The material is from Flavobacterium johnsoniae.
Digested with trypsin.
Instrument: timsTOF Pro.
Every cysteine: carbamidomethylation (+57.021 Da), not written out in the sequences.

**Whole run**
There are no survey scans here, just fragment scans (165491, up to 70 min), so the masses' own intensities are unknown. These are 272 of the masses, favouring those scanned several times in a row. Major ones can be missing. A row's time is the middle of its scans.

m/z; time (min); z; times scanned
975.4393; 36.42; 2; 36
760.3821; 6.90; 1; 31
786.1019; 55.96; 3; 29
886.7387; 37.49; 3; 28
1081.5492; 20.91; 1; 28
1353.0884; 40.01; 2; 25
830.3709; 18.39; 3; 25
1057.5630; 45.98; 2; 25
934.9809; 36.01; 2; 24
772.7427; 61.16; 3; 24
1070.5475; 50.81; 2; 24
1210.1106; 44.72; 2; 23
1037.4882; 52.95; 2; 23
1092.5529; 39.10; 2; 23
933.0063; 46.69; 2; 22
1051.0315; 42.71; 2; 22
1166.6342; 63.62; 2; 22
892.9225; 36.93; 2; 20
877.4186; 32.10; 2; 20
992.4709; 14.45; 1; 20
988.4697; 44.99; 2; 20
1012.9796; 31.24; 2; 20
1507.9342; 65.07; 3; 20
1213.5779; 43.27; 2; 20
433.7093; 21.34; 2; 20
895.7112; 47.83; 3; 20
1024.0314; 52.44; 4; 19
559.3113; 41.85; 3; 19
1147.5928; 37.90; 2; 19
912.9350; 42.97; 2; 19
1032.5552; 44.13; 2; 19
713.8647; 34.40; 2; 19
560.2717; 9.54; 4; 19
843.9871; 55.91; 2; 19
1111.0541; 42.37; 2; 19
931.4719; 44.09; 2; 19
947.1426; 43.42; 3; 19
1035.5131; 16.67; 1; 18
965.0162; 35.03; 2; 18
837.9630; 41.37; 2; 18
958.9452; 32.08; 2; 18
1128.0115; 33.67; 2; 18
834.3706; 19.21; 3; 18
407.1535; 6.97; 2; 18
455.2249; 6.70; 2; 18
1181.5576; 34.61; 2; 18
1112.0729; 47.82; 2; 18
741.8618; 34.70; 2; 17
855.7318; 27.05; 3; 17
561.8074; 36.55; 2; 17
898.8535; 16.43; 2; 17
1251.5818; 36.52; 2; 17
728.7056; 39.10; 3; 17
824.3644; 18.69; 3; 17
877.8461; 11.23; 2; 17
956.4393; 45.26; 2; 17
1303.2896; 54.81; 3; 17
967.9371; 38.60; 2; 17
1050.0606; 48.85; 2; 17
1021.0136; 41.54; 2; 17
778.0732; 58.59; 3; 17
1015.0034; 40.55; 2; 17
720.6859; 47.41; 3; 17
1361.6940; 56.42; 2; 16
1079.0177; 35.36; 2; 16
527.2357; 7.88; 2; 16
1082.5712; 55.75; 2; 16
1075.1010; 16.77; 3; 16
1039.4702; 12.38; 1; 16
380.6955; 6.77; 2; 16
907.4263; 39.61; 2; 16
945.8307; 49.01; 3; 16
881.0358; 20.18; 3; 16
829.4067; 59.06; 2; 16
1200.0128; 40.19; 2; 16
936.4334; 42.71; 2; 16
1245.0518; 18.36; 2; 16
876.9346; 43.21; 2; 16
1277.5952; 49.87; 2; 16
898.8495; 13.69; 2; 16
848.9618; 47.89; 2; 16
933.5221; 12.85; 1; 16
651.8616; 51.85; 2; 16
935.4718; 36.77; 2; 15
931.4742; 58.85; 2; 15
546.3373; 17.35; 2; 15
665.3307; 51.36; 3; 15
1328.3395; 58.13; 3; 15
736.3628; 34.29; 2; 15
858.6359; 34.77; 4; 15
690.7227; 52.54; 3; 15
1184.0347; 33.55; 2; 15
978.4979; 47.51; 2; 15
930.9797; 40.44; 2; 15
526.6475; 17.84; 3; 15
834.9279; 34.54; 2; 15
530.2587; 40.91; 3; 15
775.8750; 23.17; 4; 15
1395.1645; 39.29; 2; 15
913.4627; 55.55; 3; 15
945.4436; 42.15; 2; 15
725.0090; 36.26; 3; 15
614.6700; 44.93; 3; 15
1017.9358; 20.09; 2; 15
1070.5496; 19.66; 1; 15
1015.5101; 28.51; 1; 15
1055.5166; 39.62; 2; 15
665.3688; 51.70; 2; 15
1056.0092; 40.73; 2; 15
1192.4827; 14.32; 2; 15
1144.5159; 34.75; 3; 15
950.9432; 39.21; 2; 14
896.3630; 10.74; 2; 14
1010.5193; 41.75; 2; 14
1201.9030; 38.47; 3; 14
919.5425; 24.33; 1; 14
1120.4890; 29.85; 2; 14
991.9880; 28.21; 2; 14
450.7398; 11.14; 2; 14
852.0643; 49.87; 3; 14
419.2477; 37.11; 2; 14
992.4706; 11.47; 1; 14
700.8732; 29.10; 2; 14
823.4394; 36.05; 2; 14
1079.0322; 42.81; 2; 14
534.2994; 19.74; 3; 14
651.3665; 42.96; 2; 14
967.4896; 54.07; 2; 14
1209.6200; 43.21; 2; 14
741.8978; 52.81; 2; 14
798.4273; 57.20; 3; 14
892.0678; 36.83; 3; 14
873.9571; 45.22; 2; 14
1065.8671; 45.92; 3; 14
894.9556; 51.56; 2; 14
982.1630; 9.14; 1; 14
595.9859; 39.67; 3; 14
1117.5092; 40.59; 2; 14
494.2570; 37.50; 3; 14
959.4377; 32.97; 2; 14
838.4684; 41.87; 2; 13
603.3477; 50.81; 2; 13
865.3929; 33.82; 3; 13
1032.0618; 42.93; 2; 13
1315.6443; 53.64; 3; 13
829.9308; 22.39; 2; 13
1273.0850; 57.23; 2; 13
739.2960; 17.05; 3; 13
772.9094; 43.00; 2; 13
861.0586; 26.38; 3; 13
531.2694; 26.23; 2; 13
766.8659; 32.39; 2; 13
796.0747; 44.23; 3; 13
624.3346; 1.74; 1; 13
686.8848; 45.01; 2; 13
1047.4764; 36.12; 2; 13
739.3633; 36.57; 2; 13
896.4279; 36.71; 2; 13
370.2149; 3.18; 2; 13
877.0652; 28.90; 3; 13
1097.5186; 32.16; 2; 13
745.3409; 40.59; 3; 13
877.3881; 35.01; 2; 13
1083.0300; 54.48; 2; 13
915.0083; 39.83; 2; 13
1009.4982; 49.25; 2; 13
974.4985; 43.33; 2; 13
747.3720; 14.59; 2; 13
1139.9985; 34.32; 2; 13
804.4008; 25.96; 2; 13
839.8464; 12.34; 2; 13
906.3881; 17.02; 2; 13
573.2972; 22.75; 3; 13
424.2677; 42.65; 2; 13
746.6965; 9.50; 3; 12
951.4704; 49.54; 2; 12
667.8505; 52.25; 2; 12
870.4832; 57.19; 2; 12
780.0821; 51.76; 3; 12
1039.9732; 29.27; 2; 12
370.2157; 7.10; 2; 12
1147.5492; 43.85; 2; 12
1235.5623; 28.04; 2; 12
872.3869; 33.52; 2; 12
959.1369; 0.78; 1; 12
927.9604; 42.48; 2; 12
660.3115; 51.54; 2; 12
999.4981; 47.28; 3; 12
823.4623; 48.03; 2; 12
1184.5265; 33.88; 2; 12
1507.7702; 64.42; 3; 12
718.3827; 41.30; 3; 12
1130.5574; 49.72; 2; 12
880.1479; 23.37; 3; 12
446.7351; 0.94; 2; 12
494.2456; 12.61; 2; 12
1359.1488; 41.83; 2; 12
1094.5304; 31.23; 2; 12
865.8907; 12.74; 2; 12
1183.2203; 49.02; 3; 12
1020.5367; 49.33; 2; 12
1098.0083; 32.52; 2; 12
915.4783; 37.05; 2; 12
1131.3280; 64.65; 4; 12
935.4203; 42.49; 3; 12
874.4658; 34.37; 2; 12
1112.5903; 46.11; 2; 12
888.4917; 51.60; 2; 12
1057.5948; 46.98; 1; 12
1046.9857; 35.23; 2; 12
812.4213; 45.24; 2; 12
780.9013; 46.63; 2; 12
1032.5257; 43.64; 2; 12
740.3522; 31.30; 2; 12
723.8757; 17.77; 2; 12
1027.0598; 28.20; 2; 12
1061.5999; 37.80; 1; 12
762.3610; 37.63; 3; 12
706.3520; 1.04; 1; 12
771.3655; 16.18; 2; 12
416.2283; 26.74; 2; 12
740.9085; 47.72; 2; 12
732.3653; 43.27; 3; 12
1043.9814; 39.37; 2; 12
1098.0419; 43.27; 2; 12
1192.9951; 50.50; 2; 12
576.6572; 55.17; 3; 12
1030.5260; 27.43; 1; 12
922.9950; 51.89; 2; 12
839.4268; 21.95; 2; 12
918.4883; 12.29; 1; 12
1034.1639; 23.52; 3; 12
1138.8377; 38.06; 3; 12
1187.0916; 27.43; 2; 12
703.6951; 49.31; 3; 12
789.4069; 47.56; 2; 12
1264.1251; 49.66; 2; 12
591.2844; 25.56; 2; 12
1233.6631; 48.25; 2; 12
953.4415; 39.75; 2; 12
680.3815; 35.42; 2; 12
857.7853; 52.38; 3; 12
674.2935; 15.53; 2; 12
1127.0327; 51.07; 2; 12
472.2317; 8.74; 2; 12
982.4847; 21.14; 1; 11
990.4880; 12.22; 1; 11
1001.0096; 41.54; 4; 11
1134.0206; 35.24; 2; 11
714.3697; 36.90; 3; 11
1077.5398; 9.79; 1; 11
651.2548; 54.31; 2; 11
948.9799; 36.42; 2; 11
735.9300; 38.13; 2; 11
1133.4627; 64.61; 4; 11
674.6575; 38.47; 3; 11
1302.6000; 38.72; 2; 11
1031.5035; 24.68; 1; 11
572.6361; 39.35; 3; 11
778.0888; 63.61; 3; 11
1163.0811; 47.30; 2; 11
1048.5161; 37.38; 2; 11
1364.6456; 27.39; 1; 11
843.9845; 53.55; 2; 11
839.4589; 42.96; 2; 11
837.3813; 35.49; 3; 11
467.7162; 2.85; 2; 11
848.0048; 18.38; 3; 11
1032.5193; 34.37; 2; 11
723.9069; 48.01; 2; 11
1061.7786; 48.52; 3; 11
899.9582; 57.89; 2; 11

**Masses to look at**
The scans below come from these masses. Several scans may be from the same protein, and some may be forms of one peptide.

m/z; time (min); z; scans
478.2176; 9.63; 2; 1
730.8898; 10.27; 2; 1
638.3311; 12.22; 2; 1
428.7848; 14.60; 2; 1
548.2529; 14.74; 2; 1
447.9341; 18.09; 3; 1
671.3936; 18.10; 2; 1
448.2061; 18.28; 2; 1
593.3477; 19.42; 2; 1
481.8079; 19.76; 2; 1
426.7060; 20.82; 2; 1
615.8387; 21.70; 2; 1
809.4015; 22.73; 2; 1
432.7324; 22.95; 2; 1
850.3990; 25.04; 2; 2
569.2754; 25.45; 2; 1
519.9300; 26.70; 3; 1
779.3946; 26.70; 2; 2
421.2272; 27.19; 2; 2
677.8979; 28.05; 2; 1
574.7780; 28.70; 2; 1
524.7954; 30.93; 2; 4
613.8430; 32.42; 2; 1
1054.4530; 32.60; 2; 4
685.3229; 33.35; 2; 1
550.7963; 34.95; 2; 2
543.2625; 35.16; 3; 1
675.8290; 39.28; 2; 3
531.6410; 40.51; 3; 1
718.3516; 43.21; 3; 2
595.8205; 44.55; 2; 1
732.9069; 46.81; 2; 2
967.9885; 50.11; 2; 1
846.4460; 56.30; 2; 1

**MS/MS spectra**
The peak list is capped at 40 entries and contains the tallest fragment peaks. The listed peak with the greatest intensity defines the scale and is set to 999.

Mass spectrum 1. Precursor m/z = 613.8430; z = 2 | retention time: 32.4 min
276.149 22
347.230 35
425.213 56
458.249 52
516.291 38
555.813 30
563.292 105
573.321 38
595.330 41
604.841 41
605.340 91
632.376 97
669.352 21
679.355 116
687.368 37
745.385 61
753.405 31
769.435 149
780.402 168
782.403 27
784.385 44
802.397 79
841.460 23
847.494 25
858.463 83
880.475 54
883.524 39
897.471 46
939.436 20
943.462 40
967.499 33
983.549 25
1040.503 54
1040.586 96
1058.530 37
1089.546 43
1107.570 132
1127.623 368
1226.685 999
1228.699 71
Fragment ions:
  347.230 y3 +SIK
  632.376 y5 +WV
  769.435 y6 +H
  1040.586 y9 +GTL
  1127.623 y10 +S
  595.330 b6
  880.475 b8 +WV
  967.499 b9 +S
  604.841 parent-H2O^2
  605.340 parent-NH3^2
  1226.685 parent
Rank 1: VSGTLHWVSIK
Reliability: 90%
Other candidates: none
Protein: Glutamine--tRNA ligase (Fjoh_1012, A5FL79)

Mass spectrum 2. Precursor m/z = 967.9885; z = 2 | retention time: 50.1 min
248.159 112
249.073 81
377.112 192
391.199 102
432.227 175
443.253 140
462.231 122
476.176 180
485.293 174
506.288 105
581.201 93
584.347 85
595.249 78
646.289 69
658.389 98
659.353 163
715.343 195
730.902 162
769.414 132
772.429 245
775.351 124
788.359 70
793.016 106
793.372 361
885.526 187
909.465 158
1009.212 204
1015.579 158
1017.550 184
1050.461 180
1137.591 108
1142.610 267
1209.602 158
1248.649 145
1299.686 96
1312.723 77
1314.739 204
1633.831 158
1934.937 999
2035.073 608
Fragment ions:
  432.227 y3 +EQR
  658.389 y5 +II
  772.429 y6 +N
  885.526 y7 +L
  1142.610 y9 +QE
  1312.723 y11 +GI
  377.112 b3 +SCE
  476.176 b4 +V
  1050.461 b9
  775.351 b7-H2O
Rank 1: SCEVFGIQELNIIEQR
Reliability: 99%
Other candidates: none
Protein: tRNA (guanosine(18)-2'-O)-methyltransferase (trmH, A0A1M6WMH3)

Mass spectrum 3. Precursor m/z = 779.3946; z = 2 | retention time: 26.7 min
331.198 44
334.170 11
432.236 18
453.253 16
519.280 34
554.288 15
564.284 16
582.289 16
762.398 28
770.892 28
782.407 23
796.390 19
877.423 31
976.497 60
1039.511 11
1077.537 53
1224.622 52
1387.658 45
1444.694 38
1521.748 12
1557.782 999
Fragment ions:
  331.198 y3 +PSK
  519.280 y5 +ST
  762.398 y7 +KD
  877.423 y8 +D
  976.497 y9 +V
  1077.537 y10 +T
  1224.622 y11 +F
  1387.658 y12 +Y
  1444.694 y13 +G
  334.170 b3 +LGY
  582.289 b5 +FT
  796.390 b7 +VD
  1039.511 b9 +KD
  564.284 b5-H2O
  770.892 parent-NH3^2
  1557.782 parent
Rank 1: LGYFTVDKDSTPSK
Reliability: 99%
Other candidates: none
Protein: Glutamine--tRNA ligase (Fjoh_1012, A5FL79)

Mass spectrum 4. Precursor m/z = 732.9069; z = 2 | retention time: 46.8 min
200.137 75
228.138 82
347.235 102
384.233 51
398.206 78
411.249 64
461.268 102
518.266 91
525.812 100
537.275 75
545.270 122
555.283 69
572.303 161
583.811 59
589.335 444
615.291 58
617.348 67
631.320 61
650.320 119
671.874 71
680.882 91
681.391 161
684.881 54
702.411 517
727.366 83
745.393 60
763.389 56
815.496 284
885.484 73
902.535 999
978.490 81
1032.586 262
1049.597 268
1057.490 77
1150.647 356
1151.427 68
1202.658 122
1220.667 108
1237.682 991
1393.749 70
Fragment ions:
  347.235 y3 +SLK
  461.268 y4 +N
  589.335 y5 +Q
  702.411 y6 +L
  815.496 y7 +L
  902.535 y8 +S
  1049.597 y9 +F
  1150.647 y10 +T
  1237.682 y11 +S
  228.138 b2 +NI
  650.320 b6
  763.389 b7 +L
  572.303 y5-NH3
  1032.586 y9-NH3
  1220.667 y11-NH3
  398.206 b4-H2O
  545.270 b5-H2O
  745.393 b7-H2O
  200.137 a2
Rank 1: NISTFSLLQNSLK
Reliability: 99%
Other candidates: none
Protein: Glutamine--tRNA ligase (Fjoh_1012, A5FL79)

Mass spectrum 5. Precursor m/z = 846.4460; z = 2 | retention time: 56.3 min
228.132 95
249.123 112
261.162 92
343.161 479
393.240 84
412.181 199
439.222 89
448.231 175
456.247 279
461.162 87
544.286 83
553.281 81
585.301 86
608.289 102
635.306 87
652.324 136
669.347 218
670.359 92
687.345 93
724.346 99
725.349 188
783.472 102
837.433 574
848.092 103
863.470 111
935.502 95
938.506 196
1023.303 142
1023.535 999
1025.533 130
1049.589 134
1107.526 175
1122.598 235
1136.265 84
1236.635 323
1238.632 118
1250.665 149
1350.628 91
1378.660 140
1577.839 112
Fragment ions:
  448.231 y3 +CIR
  724.346 y5 +EF
  837.433 y6 +L
  1023.535 y8 +SV
  1122.598 y9 +V
  1236.635 y10 +N
  343.161 b3 +DNL
  456.247 b4 +I
  669.347 b6 +NV
  553.281 y9-NH3^2
  439.222 b4-NH3
  652.324 b6-NH3
  228.132 internal NL
Rank 1: DNLINVSVLEFCIR
Reliability: 99%
Other candidates: none
Protein: Glutamine--tRNA ligase (Fjoh_1012, A5FL79)

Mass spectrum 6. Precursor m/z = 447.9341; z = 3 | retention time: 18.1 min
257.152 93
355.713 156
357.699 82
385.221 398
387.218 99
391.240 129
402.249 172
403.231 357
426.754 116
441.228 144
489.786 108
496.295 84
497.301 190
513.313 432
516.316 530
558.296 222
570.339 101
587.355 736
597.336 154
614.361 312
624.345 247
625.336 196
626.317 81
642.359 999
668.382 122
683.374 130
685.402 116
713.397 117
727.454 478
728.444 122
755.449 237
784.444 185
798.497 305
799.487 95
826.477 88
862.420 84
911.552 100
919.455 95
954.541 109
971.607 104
Fragment ions:
  403.231 y4
  516.316 y5 +L
  587.355 y6 +A
  385.221 b3 +RID
  513.313 b4 +K
  642.359 b5 +E
  755.449 b6 +I
  826.477 b7 +A
  496.295 b4-NH3
  624.345 b5-H2O
  625.336 b5-NH3
  489.786 b9-H2O^2
  614.361 a5
  727.454 a6
Rank 1: RIDKEIALGAQK
Reliability: 99%
Other candidates: none
Protein: tRNA (guanosine(18)-2'-O)-methyltransferase (trmH, A0A1M6WMH3)

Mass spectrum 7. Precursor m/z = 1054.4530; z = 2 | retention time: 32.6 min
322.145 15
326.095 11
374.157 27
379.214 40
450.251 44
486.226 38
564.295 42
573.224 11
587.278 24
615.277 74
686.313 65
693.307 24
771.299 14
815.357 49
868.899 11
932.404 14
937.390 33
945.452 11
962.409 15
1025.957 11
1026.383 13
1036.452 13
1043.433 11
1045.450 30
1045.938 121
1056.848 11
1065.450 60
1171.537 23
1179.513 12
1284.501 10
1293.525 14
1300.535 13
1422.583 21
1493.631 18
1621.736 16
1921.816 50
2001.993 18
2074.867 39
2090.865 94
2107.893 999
Fragment ions:
  379.214 y3 +GFR
  450.251 y4 +A
  564.295 y5 +N
  937.390 y8 +EDE
  1065.450 y9 +Q
  1179.513 y10 +N
  1293.525 y11 +N
  1422.583 y12 +E
  1493.631 y13 +A
  1921.816 y16 +WLE
  1025.957 y17^2 +E
  486.226 b4
  615.277 b5 +E
  686.313 b6 +A
  815.357 b7 +E
  1043.433 b9 +NN
  1300.535 b11 +QE
  587.278 a5
  1045.450 parent-H2O^2
  1045.938 parent-NH3^2
  2107.893 parent
Rank 1: GEWLEAENNQEDENAGFR
Reliability: 99%
Other candidates: none
Protein: Glutamine--tRNA ligase (Fjoh_1012, A5FL79)

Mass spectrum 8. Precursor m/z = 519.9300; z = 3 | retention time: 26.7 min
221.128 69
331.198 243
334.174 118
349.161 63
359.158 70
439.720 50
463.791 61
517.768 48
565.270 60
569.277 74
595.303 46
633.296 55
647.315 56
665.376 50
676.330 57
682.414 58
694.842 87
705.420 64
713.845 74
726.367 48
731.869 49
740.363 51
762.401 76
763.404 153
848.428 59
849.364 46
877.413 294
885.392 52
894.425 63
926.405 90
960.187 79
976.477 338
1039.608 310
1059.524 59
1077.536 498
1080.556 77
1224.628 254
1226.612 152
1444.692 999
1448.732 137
Same neutral mass as scan 3, at another charge and at about the same time. Recurring here: that scan's b3, y3, y7, y8, y9, y10, y11 and y13.
Fragment ions:
  331.198 y3 +PSK
  762.401 y7
  877.413 y8 +D
  976.477 y9 +V
  1077.536 y10 +T
  1224.628 y11 +F
  1444.692 y13 +GY
  334.174 b3 +LGY
  1059.524 y10-H2O
  713.845 y13-H2O^2
Rank 1: LGYFTVDKDSTPSK
Reliability: 99%
Other candidates: none
Protein: Glutamine--tRNA ligase (Fjoh_1012, A5FL79)

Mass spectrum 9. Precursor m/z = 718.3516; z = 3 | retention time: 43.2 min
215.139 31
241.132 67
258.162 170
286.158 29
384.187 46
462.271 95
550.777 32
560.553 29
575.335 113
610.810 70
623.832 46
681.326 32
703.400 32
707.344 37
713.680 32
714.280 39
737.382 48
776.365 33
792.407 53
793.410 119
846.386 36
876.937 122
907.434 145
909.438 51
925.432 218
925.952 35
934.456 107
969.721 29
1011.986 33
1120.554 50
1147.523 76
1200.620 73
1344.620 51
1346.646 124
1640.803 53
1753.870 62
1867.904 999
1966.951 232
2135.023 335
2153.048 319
Fragment ions:
  462.271 y4
  792.407 y7 +GCI
  907.434 y8 +D
  876.937 y15^2
  1867.904 y16 +D
  934.456 y16^2
  1966.951 y17 +V
  286.158 b2 +WV
  681.326 b11^2
  846.386 b14^2 +GCI
  925.432 y16-H2O^2
  925.952 y16-NH3^2
  1344.620 b11-NH3
  258.162 a2
  2153.048 parent
Rank 1: WVDINRFDTVDGCISSLR
Reliability: 90%
Other candidates: none
Protein: tRNA (guanosine(18)-2'-O)-methyltransferase (trmH, A0A1M6WMH3)

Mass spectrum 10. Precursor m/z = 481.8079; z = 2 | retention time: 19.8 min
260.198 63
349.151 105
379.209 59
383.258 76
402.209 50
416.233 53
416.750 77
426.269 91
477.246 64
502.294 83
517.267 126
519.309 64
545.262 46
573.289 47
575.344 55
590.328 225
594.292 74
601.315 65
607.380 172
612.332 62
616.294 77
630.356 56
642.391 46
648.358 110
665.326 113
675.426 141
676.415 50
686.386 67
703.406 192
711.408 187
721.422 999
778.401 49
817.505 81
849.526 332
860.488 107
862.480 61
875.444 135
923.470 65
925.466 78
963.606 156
Fragment ions:
  260.198 y2 +IK
  607.380 y5 +AYI
  721.422 y6 +N
  849.526 y7 +K
  590.328 b5
  703.406 b6 +I
  519.309 y4-NH3
  416.750 y7-NH3^2
  686.386 b6-NH3
  349.151 internal NAY
  477.246 internal KNAY
Rank 1: LKNAYIIK
Reliability: 99%
Other candidates: none
Protein: Glutamine--tRNA ligase (Fjoh_1012, A5FL79)

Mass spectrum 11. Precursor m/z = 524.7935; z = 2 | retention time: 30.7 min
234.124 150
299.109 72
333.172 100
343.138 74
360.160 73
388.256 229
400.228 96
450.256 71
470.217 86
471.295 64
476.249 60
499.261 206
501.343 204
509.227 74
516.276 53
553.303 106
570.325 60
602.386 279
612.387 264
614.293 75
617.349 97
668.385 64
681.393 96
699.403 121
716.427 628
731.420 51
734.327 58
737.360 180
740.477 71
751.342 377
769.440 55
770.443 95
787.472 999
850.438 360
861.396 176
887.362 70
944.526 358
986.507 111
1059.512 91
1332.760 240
Fragment ions:
  388.256 y4
  501.343 y5 +I
  602.386 y6 +T
  716.427 y7 +N
  787.472 y8 +A
  699.403 y7-NH3
  770.443 y8-NH3
  234.124 a2
  516.276 parent-NH3^2
Rank 1: NFANTIGIAK
Reliability: 99%
Other candidates: none
Protein: Glutamine--tRNA ligase (Fjoh_1012, A5FL79)

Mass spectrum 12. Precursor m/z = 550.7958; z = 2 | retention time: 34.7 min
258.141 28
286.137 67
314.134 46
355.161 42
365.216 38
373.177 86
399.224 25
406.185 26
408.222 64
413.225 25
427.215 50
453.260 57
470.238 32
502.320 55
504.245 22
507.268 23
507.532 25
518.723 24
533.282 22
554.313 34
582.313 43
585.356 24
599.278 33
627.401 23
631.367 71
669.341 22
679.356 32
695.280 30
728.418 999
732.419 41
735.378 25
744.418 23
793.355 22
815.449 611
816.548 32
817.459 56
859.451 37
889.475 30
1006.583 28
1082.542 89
Fragment ions:
  502.320 y4
  631.367 y5 +E
  728.418 y6 +P
  815.449 y7 +S
  408.222 y7^2
  286.137 b3 +DGL
  373.177 b4 +S
  599.278 b6 +PE
  399.224 y7-H2O^2
  355.161 b4-H2O
  258.141 a3
  314.134 internal SPE
  427.215 internal LSPE
  582.313 internal PEILE
Rank 1: DGLSPEILEK
Reliability: 90%
Other candidates: none
Protein: tRNA (guanosine(18)-2'-O)-methyltransferase (trmH, A0A1M6WMH3)

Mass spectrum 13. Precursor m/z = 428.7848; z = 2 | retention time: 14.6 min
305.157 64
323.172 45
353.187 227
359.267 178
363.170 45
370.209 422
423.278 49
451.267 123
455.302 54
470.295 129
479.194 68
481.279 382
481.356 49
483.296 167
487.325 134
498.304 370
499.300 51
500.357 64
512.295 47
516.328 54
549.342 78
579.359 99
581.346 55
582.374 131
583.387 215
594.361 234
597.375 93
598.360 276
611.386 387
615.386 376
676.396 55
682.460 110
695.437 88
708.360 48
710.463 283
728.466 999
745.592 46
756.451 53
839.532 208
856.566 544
Fragment ions:
  359.267 y3 +LVK
  487.325 y4 +Q
  615.386 y5 +Q
  728.466 y6 +L
  498.304 b4
  611.386 b5 +L
  710.463 b6 +V
  470.295 y4-NH3
  598.360 y5-NH3
  481.279 b4-NH3
  594.361 b5-NH3
  682.460 a6
  856.566 parent
  370.209 internal LQQ
  483.296 internal LQQL
Rank 1: KLQQLVK
Reliability: 99%
Other candidates: none
Protein: Glutamine--tRNA ligase (Fjoh_1012, A5FL79)

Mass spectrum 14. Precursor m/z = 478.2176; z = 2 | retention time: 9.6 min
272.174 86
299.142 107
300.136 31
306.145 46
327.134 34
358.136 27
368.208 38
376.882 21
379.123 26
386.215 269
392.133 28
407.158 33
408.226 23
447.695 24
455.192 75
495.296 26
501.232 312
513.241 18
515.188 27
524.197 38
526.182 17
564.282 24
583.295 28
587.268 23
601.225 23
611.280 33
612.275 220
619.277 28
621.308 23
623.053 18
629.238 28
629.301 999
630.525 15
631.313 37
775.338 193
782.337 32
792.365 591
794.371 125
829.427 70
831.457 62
Fragment ions:
  272.174 y2 +PR
  386.215 y3 +N
  629.301 y5 +QD
  792.365 y6 +Y
  327.134 b2 +YY
  455.192 b3 +Q
  612.275 y5-NH3
  306.145 y5-H2O^2
  775.338 y6-NH3
  299.142 a2
  358.136 internal QDN
  407.158 internal YQD
Rank 1: YYQDNPR
Reliability: 99%
Other candidates: none
Protein: tRNA (guanosine(18)-2'-O)-methyltransferase (trmH, A0A1M6WMH3)

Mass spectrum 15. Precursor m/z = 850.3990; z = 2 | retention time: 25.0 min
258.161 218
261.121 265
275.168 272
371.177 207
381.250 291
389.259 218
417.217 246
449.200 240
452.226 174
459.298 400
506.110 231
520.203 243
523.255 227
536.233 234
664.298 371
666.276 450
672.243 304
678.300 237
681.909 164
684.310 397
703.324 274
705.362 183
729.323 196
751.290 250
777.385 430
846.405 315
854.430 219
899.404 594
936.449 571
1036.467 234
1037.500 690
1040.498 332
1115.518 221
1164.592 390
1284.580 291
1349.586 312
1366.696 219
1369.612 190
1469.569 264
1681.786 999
Fragment ions:
  275.168 y2 +QK
  459.298 y4 +AI
  449.200 b4
  536.233 b5 +S
  664.298 b6 +Q
  1349.586 y12-NH3
Rank 1: AYVDSQTSEEMAIQK
Reliability: 90%
Other candidates: none
Protein: Glutamine--tRNA ligase (Fjoh_1012, A5FL79)

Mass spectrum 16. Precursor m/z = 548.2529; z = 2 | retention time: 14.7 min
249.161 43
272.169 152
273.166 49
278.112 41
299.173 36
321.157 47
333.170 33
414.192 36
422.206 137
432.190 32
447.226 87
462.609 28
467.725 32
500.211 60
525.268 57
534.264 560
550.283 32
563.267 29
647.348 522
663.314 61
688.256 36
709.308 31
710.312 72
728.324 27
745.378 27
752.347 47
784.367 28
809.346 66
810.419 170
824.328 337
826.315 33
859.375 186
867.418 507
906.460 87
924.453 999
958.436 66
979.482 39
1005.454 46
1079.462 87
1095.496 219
Fragment ions:
  272.169 y2 +PR
  859.375 y7
  958.436 y8 +V
  709.308 b6
  824.328 b7 +D
  333.170 b3-H2O
  1095.496 parent
Rank 1: HVNGWDDPR
Reliability: 99%
Other candidates: none
Protein: Glutamine--tRNA ligase (Fjoh_1012, A5FL79)

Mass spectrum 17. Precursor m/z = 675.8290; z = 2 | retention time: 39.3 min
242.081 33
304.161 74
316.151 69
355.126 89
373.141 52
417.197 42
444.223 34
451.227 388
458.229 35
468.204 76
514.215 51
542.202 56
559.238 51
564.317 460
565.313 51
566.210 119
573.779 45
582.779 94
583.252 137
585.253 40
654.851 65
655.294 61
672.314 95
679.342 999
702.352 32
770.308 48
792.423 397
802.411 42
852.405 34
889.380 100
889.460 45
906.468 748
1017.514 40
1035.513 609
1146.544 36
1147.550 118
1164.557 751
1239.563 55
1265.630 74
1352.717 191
Fragment ions:
  304.161 y2 +ER
  451.227 y3 +F
  564.317 y4 +L
  679.342 y5 +D
  792.423 y6 +L
  906.468 y7 +N
  1035.513 y8 +E
  1164.557 y9 +E
  582.779 y9^2
  316.151 b3 +SVE
  559.238 b5 +EN
  672.314 b6 +L
  1017.514 y8-H2O
  1146.544 y9-H2O
  573.779 y9-H2O^2
  542.202 b5-NH3
  655.294 b6-NH3
  770.308 b7-NH3
Rank 1: SVEENLDLFER
Reliability: 99%
Other candidates: none
Protein: Glutamine--tRNA ligase (Fjoh_1012, A5FL79)

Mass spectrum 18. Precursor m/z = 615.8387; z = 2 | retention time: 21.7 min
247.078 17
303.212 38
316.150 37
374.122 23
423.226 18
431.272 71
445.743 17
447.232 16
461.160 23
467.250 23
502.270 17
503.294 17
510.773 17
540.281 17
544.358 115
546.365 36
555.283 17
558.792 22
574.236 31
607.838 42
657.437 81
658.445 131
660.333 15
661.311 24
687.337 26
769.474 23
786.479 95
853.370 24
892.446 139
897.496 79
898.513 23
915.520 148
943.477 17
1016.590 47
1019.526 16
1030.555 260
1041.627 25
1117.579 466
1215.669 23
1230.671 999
Fragment ions:
  303.212 y2 +KR
  431.272 y3 +Q
  544.358 y4 +L
  657.437 y5 +I
  786.479 y6 +E
  915.520 y7 +E
  1030.555 y8 +D
  1117.579 y9 +S
  316.150 b3 +LSD
  574.236 b5 +EE
  1230.671 parent
Rank 1: LSDEEILQKR
Reliability: 99%
Other candidates: none
Protein: tRNA (guanosine(18)-2'-O)-methyltransferase (trmH, A0A1M6WMH3)

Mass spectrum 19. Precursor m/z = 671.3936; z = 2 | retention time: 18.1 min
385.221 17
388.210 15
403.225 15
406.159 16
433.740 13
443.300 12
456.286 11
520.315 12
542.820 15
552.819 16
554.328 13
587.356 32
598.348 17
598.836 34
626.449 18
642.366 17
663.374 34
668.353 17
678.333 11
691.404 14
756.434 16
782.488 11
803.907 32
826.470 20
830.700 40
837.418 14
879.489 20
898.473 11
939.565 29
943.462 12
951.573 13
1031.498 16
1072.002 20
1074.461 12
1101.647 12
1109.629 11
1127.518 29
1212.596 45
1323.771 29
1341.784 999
The same neutral mass as scan 6, in a different charge state and at about the same time. Recurring here: scan 6's b3, b5, b7, y4 and y6.
Fragment ions:
  403.225 y4
  587.356 y6 +AL
  385.221 b3 +RID
  642.366 b5 +KE
  826.470 b7 +IA
  939.565 b8 +L
  598.348 b11^2 +GAQ
  1341.784 parent
Rank 1: RIDKEIALGAQK
Reliability: 90%
Other candidates: none
Protein: tRNA (guanosine(18)-2'-O)-methyltransferase (trmH, A0A1M6WMH3)

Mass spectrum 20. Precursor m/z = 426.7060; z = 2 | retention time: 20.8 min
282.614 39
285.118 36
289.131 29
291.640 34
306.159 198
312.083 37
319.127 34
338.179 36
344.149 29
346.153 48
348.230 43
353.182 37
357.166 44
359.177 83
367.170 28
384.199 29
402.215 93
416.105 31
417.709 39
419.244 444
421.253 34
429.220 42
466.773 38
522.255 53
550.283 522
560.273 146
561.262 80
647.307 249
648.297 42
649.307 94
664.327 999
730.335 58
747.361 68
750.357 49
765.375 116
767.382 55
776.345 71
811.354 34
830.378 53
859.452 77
Fragment ions:
  306.159 y2 +MR
  419.244 y3 +L
  550.283 y4 +M
  664.327 y5 +N
  765.375 y6 +T
  289.131 y2-NH3
  402.215 y3-NH3
  647.307 y5-NH3
  747.361 y6-H2O
  285.118 b3-H2O
  359.177 internal NML
Rank 1: STNMLMR
Reliability: 99%
Other candidates: none
Protein: Glutamine--tRNA ligase (Fjoh_1012, A5FL79)

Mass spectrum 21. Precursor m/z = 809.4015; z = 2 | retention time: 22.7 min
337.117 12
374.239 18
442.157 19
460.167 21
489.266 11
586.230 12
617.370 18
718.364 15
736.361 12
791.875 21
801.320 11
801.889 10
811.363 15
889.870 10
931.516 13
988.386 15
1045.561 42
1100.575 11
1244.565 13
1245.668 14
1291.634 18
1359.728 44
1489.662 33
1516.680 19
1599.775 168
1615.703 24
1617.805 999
Fragment ions:
  374.239 y3 +INK
  489.266 y4 +D
  617.370 y5 +K
  931.516 y8 +NSL
  1045.561 y9 +N
  1245.668 y11 +SI
  1359.728 y12 +N
  460.167 b4
  1244.565 b11
  736.361 b13^2 +IN
  442.157 b4-H2O
  1617.805 parent
Rank 1: EENSINNSLKDINK
Reliability: 90%
Other candidates: none
Protein: Glutamine--tRNA ligase (Fjoh_1012, A5FL79)

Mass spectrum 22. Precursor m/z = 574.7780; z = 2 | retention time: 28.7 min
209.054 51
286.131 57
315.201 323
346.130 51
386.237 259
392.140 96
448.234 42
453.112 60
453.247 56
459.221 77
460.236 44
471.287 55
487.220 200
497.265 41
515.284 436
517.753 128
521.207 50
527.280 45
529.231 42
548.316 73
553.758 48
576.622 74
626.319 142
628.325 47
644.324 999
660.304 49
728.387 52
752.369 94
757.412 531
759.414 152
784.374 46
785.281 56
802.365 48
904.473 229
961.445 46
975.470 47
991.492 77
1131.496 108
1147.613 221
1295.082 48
Fragment ions:
  315.201 y3 +PAK
  386.237 y4 +A
  515.284 y5 +E
  644.324 y6 +E
  757.412 y7 +L
  904.473 y8 +F
  392.140 b3 +EDF
  497.265 y5-H2O
  626.319 y6-H2O
  487.220 b4-H2O
Rank 1: EDFLEEAPAK
Reliability: 99%
Other candidates: none
Protein: Glutamine--tRNA ligase (Fjoh_1012, A5FL79)

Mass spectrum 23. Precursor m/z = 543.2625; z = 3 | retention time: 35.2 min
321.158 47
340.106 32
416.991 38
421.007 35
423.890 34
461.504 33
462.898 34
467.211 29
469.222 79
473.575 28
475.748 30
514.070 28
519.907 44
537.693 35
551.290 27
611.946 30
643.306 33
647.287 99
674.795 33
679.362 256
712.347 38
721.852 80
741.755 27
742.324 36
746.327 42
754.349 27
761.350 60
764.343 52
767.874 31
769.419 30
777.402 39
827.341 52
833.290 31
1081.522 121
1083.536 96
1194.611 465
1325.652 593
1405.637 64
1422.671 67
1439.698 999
Against scan 20, this peptide measures about 775.37 Da heavier. Shifted by that mass: scan 20's y2 to 1081.522 (y8 here), y3 to 1194.611 (y9 here), y4 to 1325.652 (y10 here), y5 to 1439.698 (y11 here).
Fragment ions:
  469.222 y3 +MYR
  679.362 y5 +PI
  475.748 y7^2 +RD
  1081.522 y8 +M
  1194.611 y9 +L
  1325.652 y10 +M
  1439.698 y11 +N
  321.158 y2-NH3
  1422.671 y11-NH3
Rank 1: STNMLMRDPIMYR
Reliability: 99%
Other candidates: none
Protein: Glutamine--tRNA ligase (Fjoh_1012, A5FL79)

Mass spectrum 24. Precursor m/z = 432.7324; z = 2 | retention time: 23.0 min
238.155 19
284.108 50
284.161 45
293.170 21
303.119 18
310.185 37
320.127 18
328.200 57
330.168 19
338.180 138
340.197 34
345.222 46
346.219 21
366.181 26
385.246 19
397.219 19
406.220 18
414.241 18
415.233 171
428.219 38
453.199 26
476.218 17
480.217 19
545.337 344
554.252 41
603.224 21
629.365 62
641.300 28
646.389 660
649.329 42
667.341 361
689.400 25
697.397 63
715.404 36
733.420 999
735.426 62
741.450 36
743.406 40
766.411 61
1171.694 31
Fragment ions:
  345.222 y3 +GLR
  545.337 y5 +IS
  646.389 y6 +T
  733.420 y7 +S
  320.127 b3 +MST
  328.200 y3-NH3
  414.241 y4-H2O
  415.233 y4-NH3
  629.365 y6-NH3
  715.404 y7-H2O
Rank 1: MSTISGLR
Reliability: 99%
Other candidates: none
Protein: Glutamine--tRNA ligase (Fjoh_1012, A5FL79)

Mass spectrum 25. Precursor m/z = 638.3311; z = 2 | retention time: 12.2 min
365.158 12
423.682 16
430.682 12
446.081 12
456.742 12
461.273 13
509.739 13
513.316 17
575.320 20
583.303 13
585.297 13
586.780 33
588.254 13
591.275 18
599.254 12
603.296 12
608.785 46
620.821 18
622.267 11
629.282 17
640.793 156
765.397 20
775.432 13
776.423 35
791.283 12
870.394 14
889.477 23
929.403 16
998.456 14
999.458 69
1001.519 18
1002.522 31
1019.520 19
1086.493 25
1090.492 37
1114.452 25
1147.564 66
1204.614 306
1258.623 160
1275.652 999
Fragment ions:
  461.273 y4
  575.320 y5 +N
  775.432 y7 +SI
  889.477 y8 +N
  1147.564 y10 +EE
  998.456 b9-H2O
  1275.652 parent
Rank 1: KEENSINNSLK
Reliability: 90%
Other candidates: none
Protein: Glutamine--tRNA ligase (Fjoh_1012, A5FL79)

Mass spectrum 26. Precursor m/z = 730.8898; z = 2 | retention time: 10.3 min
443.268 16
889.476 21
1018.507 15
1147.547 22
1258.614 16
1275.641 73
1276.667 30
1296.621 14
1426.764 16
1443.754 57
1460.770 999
Fragment ions:
  1018.507 y9
  1147.547 y10 +E
  1275.641 y11 +K
  1258.614 y11-NH3
Rank 1: GKKEENSINNSLK
Reliability: 90%
Other candidates: none
Protein: Glutamine--tRNA ligase (Fjoh_1012, A5FL79)

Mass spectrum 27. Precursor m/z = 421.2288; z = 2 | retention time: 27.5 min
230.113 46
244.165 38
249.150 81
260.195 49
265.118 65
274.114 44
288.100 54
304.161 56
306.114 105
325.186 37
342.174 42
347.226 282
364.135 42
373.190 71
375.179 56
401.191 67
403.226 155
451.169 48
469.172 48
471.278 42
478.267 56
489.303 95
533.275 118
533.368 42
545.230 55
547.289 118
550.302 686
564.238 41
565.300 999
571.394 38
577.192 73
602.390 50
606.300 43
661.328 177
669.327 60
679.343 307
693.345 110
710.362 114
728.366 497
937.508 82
Fragment ions:
  260.195 y2 +LK
  347.226 y3 +S
  478.267 y4 +M
  565.300 y5 +S
  728.366 y6 +Y
  547.289 y5-H2O
  710.362 y6-H2O
  564.238 b5-H2O
  469.172 internal YSMS
Rank 1: LYSMSLK
Reliability: 99%
Other candidates: none
Protein: Glutamine--tRNA ligase (Fjoh_1012, A5FL79)

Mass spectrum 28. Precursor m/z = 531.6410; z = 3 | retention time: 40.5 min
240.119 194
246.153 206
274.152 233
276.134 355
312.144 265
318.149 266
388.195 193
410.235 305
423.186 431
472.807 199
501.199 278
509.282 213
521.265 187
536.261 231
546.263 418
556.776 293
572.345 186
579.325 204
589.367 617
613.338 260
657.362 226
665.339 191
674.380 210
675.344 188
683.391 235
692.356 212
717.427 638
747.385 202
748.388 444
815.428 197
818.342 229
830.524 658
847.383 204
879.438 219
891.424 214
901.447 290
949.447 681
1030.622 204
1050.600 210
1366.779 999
Compared with scan 4, the neutral mass is about 128.10 Da heavier. Shifted by that mass: scan 4's y4 to 589.367 (y5 here), y5 to 717.427 (y6 here), y8 to 1030.622 (y9 here).
Fragment ions:
  589.367 y5
  717.427 y6 +Q
  1030.622 y9 +SLL
  683.391 y12^2 +STF
  572.345 y5-NH3
  674.380 y12-H2O^2
  423.186 internal STFS
Rank 1: NISTFSLLQNSLKK
Reliability: 90%
Other candidates: none
Protein: Glutamine--tRNA ligase (Fjoh_1012, A5FL79)

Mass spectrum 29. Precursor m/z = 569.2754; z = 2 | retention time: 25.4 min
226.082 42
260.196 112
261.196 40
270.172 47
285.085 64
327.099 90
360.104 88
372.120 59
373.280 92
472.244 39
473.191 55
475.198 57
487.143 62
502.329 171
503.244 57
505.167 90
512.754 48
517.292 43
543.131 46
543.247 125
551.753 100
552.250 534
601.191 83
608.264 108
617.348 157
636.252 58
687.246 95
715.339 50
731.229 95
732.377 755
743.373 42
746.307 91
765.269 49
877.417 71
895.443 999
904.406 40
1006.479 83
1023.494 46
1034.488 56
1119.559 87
Fragment ions:
  260.196 y2 +LK
  373.280 y3 +I
  502.329 y4 +E
  617.348 y5 +D
  732.377 y6 +D
  895.443 y7 +Y
  1023.494 y8 +Q
  765.269 b6
  715.339 y6-NH3
  877.417 y7-H2O
  1006.479 y8-NH3
  503.244 y8-H2O^2
  226.082 b2-NH3
  360.104 internal DDE
Rank 1: NQYDDEILK
Reliability: 99%
Other candidates: none
Protein: Glutamine--tRNA ligase (Fjoh_1012, A5FL79)

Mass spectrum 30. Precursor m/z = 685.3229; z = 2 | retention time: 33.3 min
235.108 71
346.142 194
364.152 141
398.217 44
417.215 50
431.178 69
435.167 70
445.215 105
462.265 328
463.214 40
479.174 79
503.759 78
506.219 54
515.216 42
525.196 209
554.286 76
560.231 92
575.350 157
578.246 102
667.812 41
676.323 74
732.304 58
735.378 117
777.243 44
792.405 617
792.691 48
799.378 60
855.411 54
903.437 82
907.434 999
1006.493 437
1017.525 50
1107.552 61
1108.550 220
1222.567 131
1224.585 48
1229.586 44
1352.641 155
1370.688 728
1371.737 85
Compared with scan 9, this peptide measures about 783.40 Da lighter. Shared peaks include scan 9's y4, y7 and y8.
Fragment ions:
  462.265 y4
  575.350 y5 +I
  735.378 y6 +C
  792.405 y7 +G
  907.434 y8 +D
  1006.493 y9 +V
  503.759 y9^2
  1107.552 y10 +T
  554.286 y10^2
  1222.567 y11 +D
  364.152 b3 +FDT
  463.214 b4 +V
  578.246 b5 +D
  346.142 b3-H2O
  445.215 b4-H2O
  560.231 b5-H2O
  235.108 a2
  676.323 parent-H2O^2
  431.178 internal DTVD
Rank 1: FDTVDGCISSLR
Reliability: 99%
Other candidates: none
Protein: tRNA (guanosine(18)-2'-O)-methyltransferase (trmH, A0A1M6WMH3)

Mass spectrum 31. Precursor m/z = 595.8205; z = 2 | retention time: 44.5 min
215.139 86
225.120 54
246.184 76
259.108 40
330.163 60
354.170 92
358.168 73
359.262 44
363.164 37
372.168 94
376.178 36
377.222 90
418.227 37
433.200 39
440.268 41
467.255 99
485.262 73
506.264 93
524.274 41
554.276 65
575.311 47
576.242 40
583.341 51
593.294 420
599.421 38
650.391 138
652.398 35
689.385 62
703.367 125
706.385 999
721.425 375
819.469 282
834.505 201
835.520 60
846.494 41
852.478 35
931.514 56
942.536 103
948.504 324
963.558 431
Fragment ions:
  246.184 y2 +VK
  377.222 y3 +M
  506.264 y4 +E
  593.294 y5 +S
  706.385 y6 +L
  819.469 y7 +I
  948.504 y8 +E
  485.262 b4
  225.120 b2-H2O
  354.170 b3-H2O
  467.255 b4-H2O
  215.139 a2
Rank 1: EIEILSEMVK
Reliability: 99%
Other candidates: none
Protein: Glutamine--tRNA ligase (Fjoh_1012, A5FL79)

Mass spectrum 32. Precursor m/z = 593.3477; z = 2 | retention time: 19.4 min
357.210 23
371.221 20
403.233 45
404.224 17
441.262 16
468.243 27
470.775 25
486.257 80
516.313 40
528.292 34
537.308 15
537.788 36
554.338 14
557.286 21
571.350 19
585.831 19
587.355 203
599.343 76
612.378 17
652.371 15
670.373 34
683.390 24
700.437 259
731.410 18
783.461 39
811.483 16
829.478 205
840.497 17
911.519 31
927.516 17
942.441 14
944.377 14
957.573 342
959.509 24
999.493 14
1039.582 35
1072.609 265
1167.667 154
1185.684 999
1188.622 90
Relative to scan 19, the neutral mass is about 156.09 Da lighter. Recurring here: scan 19's y4 and y6. Shifted by that mass: that scan's b7 to 670.373 (b6 here), b8 to 783.461 (b7 here).
Fragment ions:
  403.233 y4
  516.313 y5 +L
  587.355 y6 +A
  700.437 y7 +I
  829.478 y8 +E
  957.573 y9 +K
  1072.609 y10 +D
  357.210 b3 +IDK
  486.257 b4 +E
  599.343 b5 +I
  670.373 b6 +A
  783.461 b7 +L
  840.497 b8 +G
  911.519 b9 +A
  1039.582 b10 +Q
  811.483 y8-H2O
  470.775 y9-NH3^2
  528.292 y10-NH3^2
  468.243 b4-H2O
  652.371 b6-H2O
  571.350 a5
  1185.684 parent
Rank 1: IDKEIALGAQK
Reliability: 99%
Other candidates: none
Protein: tRNA (guanosine(18)-2'-O)-methyltransferase (trmH, A0A1M6WMH3)

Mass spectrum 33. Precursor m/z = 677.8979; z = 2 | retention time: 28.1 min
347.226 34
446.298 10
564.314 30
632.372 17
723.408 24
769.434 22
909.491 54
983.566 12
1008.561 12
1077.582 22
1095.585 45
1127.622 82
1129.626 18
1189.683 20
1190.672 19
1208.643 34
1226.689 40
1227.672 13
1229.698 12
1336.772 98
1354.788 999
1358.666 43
Relative to scan 1, the neutral mass is about 128.11 Da heavier. The peaks in common include that scan's y3, y5, y6 and y10. Shifted by that mass: scan 1's b9 to 1095.585 (b10 here).
Fragment ions:
  347.226 y3 +SIK
  446.298 y4 +V
  632.372 y5 +W
  769.434 y6 +H
  983.566 y8 +TL
  1127.622 y10 +SG
  564.314 y10^2
  1226.689 y11 +V
  723.408 b7
  909.491 b8 +W
  1008.561 b9 +V
  1095.585 b10 +S
  1077.582 b10-H2O
  1190.672 b11-H2O
  1354.788 parent
Rank 1: KVSGTLHWVSIK
Reliability: 99%
Other candidates: none
Protein: Glutamine--tRNA ligase (Fjoh_1012, A5FL79)

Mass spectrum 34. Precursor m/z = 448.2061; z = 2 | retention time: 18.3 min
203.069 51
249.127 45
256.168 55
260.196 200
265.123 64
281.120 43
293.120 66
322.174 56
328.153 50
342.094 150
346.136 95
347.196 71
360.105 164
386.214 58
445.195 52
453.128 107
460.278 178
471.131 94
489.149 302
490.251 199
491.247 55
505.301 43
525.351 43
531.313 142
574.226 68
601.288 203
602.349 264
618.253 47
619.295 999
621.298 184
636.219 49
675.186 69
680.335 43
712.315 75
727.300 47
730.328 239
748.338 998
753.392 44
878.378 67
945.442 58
Fragment ions:
  260.196 y2 +LK
  490.251 y4 +DD
  619.295 y5 +E
  748.338 y6 +E
  636.219 b5
  601.288 y5-H2O
  730.328 y6-H2O
  249.127 a2
  342.094 internal EDD-H2O
  360.105 internal EDD
  489.149 internal EEDD
Rank 1: FEEDDLK
Reliability: 50%
Other candidates: FEEDDIK (prob. 50%)
Leucine and isoleucine cannot be told apart here.
Protein: Glutamine--tRNA ligase (Fjoh_1012, A5FL79)
Apparently also in the isolation window: EYAALEAK [z=2] - y3 347.196, y4 460.278, y5 531.313, y6 602.349

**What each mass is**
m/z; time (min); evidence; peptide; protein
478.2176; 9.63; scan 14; YYQDNPR; trmH
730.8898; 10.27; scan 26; GKKEENSINNSLK; Glutamine--tRNA ligase (A5FL79)
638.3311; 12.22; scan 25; KEENSINNSLK; Glutamine--tRNA ligase (A5FL79)
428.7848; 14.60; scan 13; KLQQLVK; Glutamine--tRNA ligase (A5FL79)
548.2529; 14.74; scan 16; HVNGWDDPR; Glutamine--tRNA ligase (A5FL79)
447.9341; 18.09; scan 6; RIDKEIALGAQK; trmH
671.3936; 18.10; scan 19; RIDKEIALGAQK; trmH
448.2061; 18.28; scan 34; FEEDDLK (I or L uncertain); Glutamine--tRNA ligase (A5FL79)
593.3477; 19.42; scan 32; IDKEIALGAQK; trmH
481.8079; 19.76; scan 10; LKNAYIIK; Glutamine--tRNA ligase (A5FL79)
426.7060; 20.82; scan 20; STNMLMR; Glutamine--tRNA ligase (A5FL79)
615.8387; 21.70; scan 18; LSDEEILQKR; trmH
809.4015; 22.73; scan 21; EENSINNSLKDINK; Glutamine--tRNA ligase (A5FL79)
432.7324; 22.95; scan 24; MSTISGLR; Glutamine--tRNA ligase (A5FL79)
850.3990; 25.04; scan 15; AYVDSQTSEEMAIQK; Glutamine--tRNA ligase (A5FL79)
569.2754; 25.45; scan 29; NQYDDEILK; Glutamine--tRNA ligase (A5FL79)
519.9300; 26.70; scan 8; LGYFTVDKDSTPSK; Glutamine--tRNA ligase (A5FL79)
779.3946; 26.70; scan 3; LGYFTVDKDSTPSK; Glutamine--tRNA ligase (A5FL79)
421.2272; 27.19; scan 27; LYSMSLK; Glutamine--tRNA ligase (A5FL79)
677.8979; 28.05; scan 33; KVSGTLHWVSIK; Glutamine--tRNA ligase (A5FL79)
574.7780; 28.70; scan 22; EDFLEEAPAK; Glutamine--tRNA ligase (A5FL79)
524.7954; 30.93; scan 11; NFANTIGIAK; Glutamine--tRNA ligase (A5FL79)
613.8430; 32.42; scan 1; VSGTLHWVSIK; Glutamine--tRNA ligase (A5FL79)
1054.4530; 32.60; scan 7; GEWLEAENNQEDENAGFR; Glutamine--tRNA ligase (A5FL79)
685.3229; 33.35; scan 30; FDTVDGCISSLR; trmH
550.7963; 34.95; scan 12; DGLSPEILEK; trmH
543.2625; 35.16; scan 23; STNMLMRDPIMYR; Glutamine--tRNA ligase (A5FL79)
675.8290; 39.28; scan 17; SVEENLDLFER; Glutamine--tRNA ligase (A5FL79)
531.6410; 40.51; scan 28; NISTFSLLQNSLKK; Glutamine--tRNA ligase (A5FL79)
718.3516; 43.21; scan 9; WVDINRFDTVDGCISSLR; trmH
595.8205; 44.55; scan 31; EIEILSEMVK; Glutamine--tRNA ligase (A5FL79)
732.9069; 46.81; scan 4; NISTFSLLQNSLK; Glutamine--tRNA ligase (A5FL79)
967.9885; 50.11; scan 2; SCEVFGIQELNIIEQR; trmH
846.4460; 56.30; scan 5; DNLINVSVLEFCIR; Glutamine--tRNA ligase (A5FL79)

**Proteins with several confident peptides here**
- Scans 1, 3, 4, 5, 7, 8, 10, 11, 13, 15, 16, 17, 20, 21, 22, 23, 24, 25, 26, 27, 28, 29, 31, 33 and 34: 24 peptides of Glutamine--tRNA ligase (Fjoh_1012, A5FL79). These scans cover residues 119-133, 149-159, 180-192, 274-280, 283-299, 310-319, 321-334, 363-380, 393-402, 414-421, 456-467, 528-541, 558-574, 597-610, 636-642, 644-650, 674-682 and 695-704 of its 705 residues.
- Scans 2, 6, 9, 12, 14, 18, 19, 30 and 32: 8 peptides of tRNA (guanosine(18)-2'-O)-methyltransferase (trmH, A0A1M6WMH3). These scans cover residues 52-67, 71-100, 136-145, 187-196 and 214-220 of its 220 residues.